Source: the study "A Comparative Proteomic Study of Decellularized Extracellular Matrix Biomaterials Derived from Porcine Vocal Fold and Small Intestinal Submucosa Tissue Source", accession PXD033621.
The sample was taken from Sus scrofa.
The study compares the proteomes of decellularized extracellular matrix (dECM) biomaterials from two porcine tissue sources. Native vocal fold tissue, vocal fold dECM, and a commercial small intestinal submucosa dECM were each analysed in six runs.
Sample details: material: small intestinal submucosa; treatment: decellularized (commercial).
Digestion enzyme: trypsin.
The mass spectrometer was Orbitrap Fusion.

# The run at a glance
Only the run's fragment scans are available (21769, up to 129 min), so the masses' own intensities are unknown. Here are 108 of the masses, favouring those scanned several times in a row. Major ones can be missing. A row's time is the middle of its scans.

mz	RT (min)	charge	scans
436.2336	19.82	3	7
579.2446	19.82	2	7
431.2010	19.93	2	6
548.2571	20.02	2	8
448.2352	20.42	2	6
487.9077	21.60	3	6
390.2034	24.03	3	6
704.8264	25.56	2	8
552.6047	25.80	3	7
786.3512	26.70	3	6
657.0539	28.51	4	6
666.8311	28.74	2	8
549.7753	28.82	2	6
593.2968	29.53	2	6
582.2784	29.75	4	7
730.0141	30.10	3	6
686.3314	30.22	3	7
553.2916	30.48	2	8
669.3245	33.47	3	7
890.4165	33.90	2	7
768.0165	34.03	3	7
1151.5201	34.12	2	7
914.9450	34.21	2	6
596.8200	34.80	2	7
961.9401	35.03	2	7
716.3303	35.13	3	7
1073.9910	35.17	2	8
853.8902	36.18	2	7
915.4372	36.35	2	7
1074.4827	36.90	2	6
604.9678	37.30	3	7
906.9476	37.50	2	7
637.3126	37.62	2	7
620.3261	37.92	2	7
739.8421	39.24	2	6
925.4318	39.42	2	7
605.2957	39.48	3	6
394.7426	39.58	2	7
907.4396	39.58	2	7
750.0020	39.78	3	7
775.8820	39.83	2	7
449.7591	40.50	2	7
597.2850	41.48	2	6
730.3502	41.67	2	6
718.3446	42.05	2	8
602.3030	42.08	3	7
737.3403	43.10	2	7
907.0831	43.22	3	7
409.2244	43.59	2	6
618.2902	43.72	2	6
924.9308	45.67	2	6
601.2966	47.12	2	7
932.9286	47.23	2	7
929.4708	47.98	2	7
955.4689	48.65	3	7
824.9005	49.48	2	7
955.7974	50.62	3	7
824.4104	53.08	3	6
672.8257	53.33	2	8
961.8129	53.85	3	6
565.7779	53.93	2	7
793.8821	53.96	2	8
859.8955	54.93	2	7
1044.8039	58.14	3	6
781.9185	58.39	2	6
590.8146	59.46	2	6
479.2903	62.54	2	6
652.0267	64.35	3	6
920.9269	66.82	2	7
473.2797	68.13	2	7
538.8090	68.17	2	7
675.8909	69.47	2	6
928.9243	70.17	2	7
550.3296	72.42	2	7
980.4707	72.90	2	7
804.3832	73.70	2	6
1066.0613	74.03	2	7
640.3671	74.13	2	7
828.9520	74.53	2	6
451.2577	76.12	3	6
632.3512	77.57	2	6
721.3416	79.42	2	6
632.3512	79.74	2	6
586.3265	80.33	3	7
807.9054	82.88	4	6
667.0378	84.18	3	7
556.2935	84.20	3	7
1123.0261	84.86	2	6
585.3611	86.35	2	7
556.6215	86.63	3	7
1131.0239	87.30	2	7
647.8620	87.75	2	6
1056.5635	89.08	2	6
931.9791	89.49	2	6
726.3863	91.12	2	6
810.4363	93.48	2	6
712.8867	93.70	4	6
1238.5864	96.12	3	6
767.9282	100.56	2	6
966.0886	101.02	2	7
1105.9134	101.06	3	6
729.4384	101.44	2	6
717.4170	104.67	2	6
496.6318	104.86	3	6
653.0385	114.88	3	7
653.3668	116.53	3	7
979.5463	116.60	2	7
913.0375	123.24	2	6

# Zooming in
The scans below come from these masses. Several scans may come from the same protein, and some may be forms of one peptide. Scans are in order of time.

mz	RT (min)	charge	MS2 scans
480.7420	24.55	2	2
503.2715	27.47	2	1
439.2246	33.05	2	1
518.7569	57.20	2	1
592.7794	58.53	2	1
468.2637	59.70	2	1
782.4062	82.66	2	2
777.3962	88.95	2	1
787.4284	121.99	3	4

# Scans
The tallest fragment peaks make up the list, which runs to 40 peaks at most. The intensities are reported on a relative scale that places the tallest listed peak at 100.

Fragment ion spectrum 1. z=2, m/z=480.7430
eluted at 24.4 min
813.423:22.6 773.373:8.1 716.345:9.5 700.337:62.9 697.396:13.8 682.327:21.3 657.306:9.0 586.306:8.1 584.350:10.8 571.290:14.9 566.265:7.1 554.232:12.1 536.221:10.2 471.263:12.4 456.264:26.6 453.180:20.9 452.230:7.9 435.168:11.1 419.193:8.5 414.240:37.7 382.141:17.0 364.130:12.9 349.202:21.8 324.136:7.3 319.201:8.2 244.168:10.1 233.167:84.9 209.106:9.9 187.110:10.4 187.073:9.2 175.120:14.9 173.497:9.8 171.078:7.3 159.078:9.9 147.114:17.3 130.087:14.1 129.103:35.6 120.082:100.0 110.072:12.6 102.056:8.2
Peptide: FIEDHATK (99%)
Protein: Protein disulfide-isomerase (A0A8D0U721)
Peak assignments: 102.056 -> imm E, 110.072 -> imm H, 120.082 -> imm F, 129.103 -> y1-H2O, 130.087 -> y1-NH3, 147.114 -> y1, 209.106 -> internal HA, 233.167 -> a2, 319.201 -> y3, 324.136 -> internal DHA, 364.130 -> internal EDH-H2O, 382.141 -> internal EDH, 453.180 -> internal EDHA, 456.264 -> y4, 571.290 -> y5, 682.327 -> y6-H2O, 700.337 -> y6, 813.423 -> y7

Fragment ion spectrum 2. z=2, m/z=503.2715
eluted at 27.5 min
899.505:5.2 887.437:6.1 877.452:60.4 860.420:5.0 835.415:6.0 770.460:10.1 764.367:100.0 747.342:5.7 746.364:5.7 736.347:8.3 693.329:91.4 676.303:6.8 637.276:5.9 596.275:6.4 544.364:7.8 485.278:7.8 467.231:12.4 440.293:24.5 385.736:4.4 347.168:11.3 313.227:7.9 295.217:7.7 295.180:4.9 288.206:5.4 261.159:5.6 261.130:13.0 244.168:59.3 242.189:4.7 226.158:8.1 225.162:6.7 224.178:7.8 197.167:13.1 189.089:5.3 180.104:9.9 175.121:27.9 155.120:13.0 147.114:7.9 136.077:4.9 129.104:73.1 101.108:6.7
Peptide: KLAPEYER (99%)
Protein: Protein disulfide-isomerase (A0A8D0U721)
Peak assignments: 101.108 -> a1, 136.077 -> imm Y, 175.121 -> y1, 224.178 -> b2-H2O, 225.162 -> b2-NH3, 242.189 -> b2, 261.159 -> b5-H2O++, 295.217 -> b3-H2O, 313.227 -> b3, 347.168 -> y5++, 467.231 -> y3, 596.275 -> y4, 676.303 -> y5-NH3, 693.329 -> y5, 747.342 -> y6-NH3, 764.367 -> y6, 860.420 -> y7-NH3, 877.452 -> y7

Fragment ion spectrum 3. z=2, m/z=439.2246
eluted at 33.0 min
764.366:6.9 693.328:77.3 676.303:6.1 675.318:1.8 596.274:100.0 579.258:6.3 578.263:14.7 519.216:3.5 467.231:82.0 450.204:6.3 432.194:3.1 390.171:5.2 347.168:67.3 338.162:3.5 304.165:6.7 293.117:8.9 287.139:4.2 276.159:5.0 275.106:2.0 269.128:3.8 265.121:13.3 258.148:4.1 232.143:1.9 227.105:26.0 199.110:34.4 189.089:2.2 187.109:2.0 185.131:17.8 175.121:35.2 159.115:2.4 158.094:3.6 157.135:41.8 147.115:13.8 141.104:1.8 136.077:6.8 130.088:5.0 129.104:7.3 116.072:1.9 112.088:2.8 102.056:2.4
Compared with scan 2, the neutral mass is about 128.09 Da lighter. Shared peaks include that scan's y1, y3, y4, y5, y5++ and y6. Shifted by that mass: scan 2's b3 to 185.131 (b2 here).
Peptide: LAPEYER (99%)
Protein: Protein disulfide-isomerase (A0A8D0U721)
Peak assignments: 102.056 -> imm E, 112.088 -> imm R-NH3, 136.077 -> imm Y, 157.135 -> a2, 158.094 -> y1-NH3, 175.121 -> y1, 185.131 -> b2, 199.110 -> internal PE-CO, 227.105 -> internal PE, 265.121 -> internal EY-CO, 275.106 -> internal EY-H2O, 287.139 -> y2-NH3, 293.117 -> internal EY, 304.165 -> y2, 338.162 -> y5-H2O++, 347.168 -> y5++, 390.171 -> internal PEY, 450.204 -> y3-NH3, 467.231 -> y3, 519.216 -> internal PEYE, 578.263 -> y4-H2O, 596.274 -> y4, 675.318 -> y5-H2O, 676.303 -> y5-NH3, 693.328 -> y5, 764.366 -> y6

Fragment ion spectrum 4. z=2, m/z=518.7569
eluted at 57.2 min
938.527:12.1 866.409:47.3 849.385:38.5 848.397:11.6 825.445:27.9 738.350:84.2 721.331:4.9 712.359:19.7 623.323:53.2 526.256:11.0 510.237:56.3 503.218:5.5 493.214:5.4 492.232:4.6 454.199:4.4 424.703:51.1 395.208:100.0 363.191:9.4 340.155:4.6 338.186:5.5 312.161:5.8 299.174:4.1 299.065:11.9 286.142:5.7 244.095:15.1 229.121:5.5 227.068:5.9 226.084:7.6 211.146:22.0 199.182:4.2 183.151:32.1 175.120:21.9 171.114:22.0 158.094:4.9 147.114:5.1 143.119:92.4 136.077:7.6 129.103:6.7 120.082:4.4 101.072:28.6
Peptide: GLQDLDGYR (99%)
Protein: C4a anaphylatoxin (A0A8D1JAI8)
Peak assignments: 101.072 -> imm Q, 136.077 -> imm Y, 143.119 -> a2, 158.094 -> y1-NH3, 171.114 -> b2, 175.120 -> y1, 229.121 -> internal DL, 244.095 -> internal QD, 286.142 -> internal LDG, 299.174 -> b3, 312.161 -> y5++, 338.186 -> y2, 395.208 -> y3, 424.703 -> y7-H2O++, 492.232 -> y4-H2O, 493.214 -> y4-NH3, 510.237 -> y4, 623.323 -> y5, 721.331 -> y6-NH3, 738.350 -> y6, 848.397 -> y7-H2O, 849.385 -> y7-NH3, 866.409 -> y7

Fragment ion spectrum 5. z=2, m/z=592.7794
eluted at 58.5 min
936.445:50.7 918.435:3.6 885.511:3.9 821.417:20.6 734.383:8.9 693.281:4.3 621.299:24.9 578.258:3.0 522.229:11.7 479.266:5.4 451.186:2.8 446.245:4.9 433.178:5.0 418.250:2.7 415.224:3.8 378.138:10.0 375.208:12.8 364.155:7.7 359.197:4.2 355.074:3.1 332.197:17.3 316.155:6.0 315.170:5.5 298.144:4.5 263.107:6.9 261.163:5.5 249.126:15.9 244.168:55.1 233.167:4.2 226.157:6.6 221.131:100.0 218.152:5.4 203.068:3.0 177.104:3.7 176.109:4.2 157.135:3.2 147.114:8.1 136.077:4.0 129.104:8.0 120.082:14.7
Peptide: TFDSIVM(diox)DPK (90%)
Protein: Protein disulfide-isomerase (A0A8D0U721)
Peak assignments: 120.082 -> imm F, 129.104 -> y1-H2O, 147.114 -> y1, 203.068 -> internal DS, 221.131 -> a2, 226.157 -> y2-H2O, 244.168 -> y2, 249.126 -> b2, 263.107 -> internal FD, 298.144 -> internal DSI-H2O, 316.155 -> internal DSI, 359.197 -> y3, 364.155 -> b3, 378.138 -> internal VM(diox)D, 415.224 -> internal DSIV, 433.178 -> b4-H2O, 451.186 -> b4, 522.229 -> y4, 621.299 -> y5, 734.383 -> y6, 821.417 -> y7, 918.435 -> y8-H2O, 936.445 -> y8

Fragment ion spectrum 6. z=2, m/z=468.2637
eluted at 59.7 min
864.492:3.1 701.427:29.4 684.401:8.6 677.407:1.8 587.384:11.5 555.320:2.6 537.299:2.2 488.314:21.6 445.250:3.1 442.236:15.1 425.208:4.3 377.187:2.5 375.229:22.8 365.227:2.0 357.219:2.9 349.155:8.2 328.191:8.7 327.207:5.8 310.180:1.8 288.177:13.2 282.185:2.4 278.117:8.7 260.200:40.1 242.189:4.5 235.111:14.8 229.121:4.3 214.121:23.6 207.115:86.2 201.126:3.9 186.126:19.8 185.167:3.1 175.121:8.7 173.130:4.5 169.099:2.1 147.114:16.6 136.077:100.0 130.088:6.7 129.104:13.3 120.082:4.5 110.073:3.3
Peptide: AYNVIDLK (99%)
Protein: C4a anaphylatoxin (A0A8D1JAI8)
Peak assignments: 129.104 -> y1-H2O, 130.088 -> y1-NH3, 136.077 -> imm Y, 147.114 -> y1, 186.126 -> internal NV-CO, 201.126 -> internal ID-CO, 207.115 -> a2, 214.121 -> internal NV, 229.121 -> internal ID, 235.111 -> b2, 242.189 -> y2-H2O, 260.200 -> y2, 278.117 -> internal YN, 327.207 -> internal NVI, 328.191 -> internal VID, 349.155 -> b3, 357.219 -> y3-H2O, 375.229 -> y3, 377.187 -> internal YNV, 442.236 -> internal NVID, 488.314 -> y4, 587.384 -> y5, 684.401 -> y6-NH3, 701.427 -> y6, 864.492 -> y7

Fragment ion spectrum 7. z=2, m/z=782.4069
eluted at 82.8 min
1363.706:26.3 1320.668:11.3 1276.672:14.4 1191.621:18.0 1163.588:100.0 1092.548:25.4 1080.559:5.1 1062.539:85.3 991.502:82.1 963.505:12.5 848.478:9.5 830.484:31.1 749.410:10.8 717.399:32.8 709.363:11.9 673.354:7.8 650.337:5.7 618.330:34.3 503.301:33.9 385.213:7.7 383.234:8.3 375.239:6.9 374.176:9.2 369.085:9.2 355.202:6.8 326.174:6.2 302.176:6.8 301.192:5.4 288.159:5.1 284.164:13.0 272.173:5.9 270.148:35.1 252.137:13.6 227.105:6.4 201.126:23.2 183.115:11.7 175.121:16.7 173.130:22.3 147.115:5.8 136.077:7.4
Peptide: VTSLTAC(cm)LVDQSLR (99%)
Protein: Thy-1 membrane glycoprotein (THY1, A0A287B2P9)
Peak assignments: 173.130 -> a2, 175.121 -> y1, 183.115 -> b2-H2O, 201.126 -> b2, 270.148 -> b3-H2O, 284.164 -> internal TSL-H2O, 288.159 -> b3, 302.176 -> internal TSL, 375.239 -> y3, 383.234 -> b4-H2O, 503.301 -> y4, 618.330 -> y5, 673.354 -> y12-H2O++, 717.399 -> y6, 830.484 -> y7, 991.502 -> y8, 1062.539 -> y9, 1163.588 -> y10, 1276.672 -> y11, 1363.706 -> y12

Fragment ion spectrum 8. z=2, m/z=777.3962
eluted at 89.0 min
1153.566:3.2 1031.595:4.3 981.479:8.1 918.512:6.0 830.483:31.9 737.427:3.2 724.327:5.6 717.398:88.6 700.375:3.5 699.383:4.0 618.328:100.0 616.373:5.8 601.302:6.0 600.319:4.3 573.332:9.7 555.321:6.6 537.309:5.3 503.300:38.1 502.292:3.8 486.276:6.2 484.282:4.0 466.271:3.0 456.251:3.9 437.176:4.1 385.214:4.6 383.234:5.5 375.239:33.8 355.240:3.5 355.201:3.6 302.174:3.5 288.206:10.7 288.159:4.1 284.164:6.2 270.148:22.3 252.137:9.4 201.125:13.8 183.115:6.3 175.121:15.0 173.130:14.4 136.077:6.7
Compared with scan 7, this peptide measures about 10.02 Da lighter. The peaks in common include that scan's b2, b3, y1, y3, y4, y5, y6 and y7. Shifted by that mass: that scan's y8 to 981.479, y10 to 1153.566.
Peptide: VTSLTAC(triox)LVDQSLR (90%)
Protein: Thy-1 membrane glycoprotein (THY1, A0A287B2P9)
Peak assignments: 173.130 -> a2, 175.121 -> y1, 183.115 -> b2-H2O, 201.125 -> b2, 270.148 -> b3-H2O, 284.164 -> internal TSL-H2O, 288.159 -> b3, 288.206 -> y2, 302.174 -> internal TSL, 375.239 -> y3, 383.234 -> b4-H2O, 437.176 -> internal LTAC(triox), 456.251 -> internal LVDQ, 484.282 -> b5-H2O, 486.276 -> y4-NH3, 502.292 -> b5, 503.300 -> y4, 555.321 -> b6-H2O, 573.332 -> b6, 600.319 -> y5-H2O, 601.302 -> y5-NH3, 618.328 -> y5, 699.383 -> y6-H2O, 700.375 -> y6-NH3, 717.398 -> y6, 724.327 -> b7, 830.483 -> y7, 981.479 -> y8, 1153.566 -> y10

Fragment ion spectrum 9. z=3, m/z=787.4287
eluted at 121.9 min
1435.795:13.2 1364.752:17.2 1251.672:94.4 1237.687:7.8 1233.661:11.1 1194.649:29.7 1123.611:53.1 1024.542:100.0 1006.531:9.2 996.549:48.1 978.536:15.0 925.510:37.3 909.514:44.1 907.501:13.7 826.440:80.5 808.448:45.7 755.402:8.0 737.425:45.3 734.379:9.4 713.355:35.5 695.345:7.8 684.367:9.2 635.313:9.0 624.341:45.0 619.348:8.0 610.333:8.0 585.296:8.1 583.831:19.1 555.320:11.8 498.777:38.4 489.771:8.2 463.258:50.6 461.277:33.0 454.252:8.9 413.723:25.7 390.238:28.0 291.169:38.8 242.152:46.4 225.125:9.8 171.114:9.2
Peptide: LQTDSPALVALGAVDTALYAVGSK (99%)
Protein: C4a anaphylatoxin (A0A8D1JAI8)
Peak assignments: 171.114 -> internal VA, 225.125 -> b2-NH3, 242.152 -> b2, 291.169 -> y3, 390.238 -> y4, 461.277 -> y5, 624.341 -> y6, 695.345 -> b7-H2O, 713.355 -> b7, 737.425 -> y7, 826.440 -> b8, 907.501 -> b9-H2O, 909.514 -> y9, 925.510 -> b9, 978.536 -> b10-H2O, 996.549 -> b10, 1006.531 -> y10-H2O, 1024.542 -> y10, 1123.611 -> y11, 1194.649 -> y12, 1233.661 -> y13-H2O, 1237.687 -> b13, 1251.672 -> y13, 1364.752 -> y14, 1435.795 -> y15

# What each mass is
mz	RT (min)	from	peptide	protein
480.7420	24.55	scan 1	FIEDHATK	Protein disulfide-isomerase (A0A8D0U721)
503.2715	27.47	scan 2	KLAPEYER	Protein disulfide-isomerase (A0A8D0U721)
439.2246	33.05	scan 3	LAPEYER	Protein disulfide-isomerase (A0A8D0U721)
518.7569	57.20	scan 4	GLQDLDGYR	C4a anaphylatoxin (A0A8D1JAI8)
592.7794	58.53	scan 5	TFDSIVM(diox)DPK	Protein disulfide-isomerase (A0A8D0U721)
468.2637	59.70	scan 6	AYNVIDLK	C4a anaphylatoxin (A0A8D1JAI8)
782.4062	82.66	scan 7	VTSLTAC(cm)LVDQSLR	THY1
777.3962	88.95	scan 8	VTSLTAC(triox)LVDQSLR	THY1
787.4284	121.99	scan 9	LQTDSPALVALGAVDTALYAVGSK	C4a anaphylatoxin (A0A8D1JAI8)

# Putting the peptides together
- Scans 1, 2, 3 and 5: 4 peptides of Protein disulfide-isomerase (A0A8D0U721). These scans cover residues 257-264, 580-589 and 676-683 of its 691 residues.
- Scans 4, 6 and 9: 3 peptides of C4a anaphylatoxin (A0A8D1JAI8). These scans cover residues 590-613, 1380-1387 and 1652-1660 of its 1791 residues.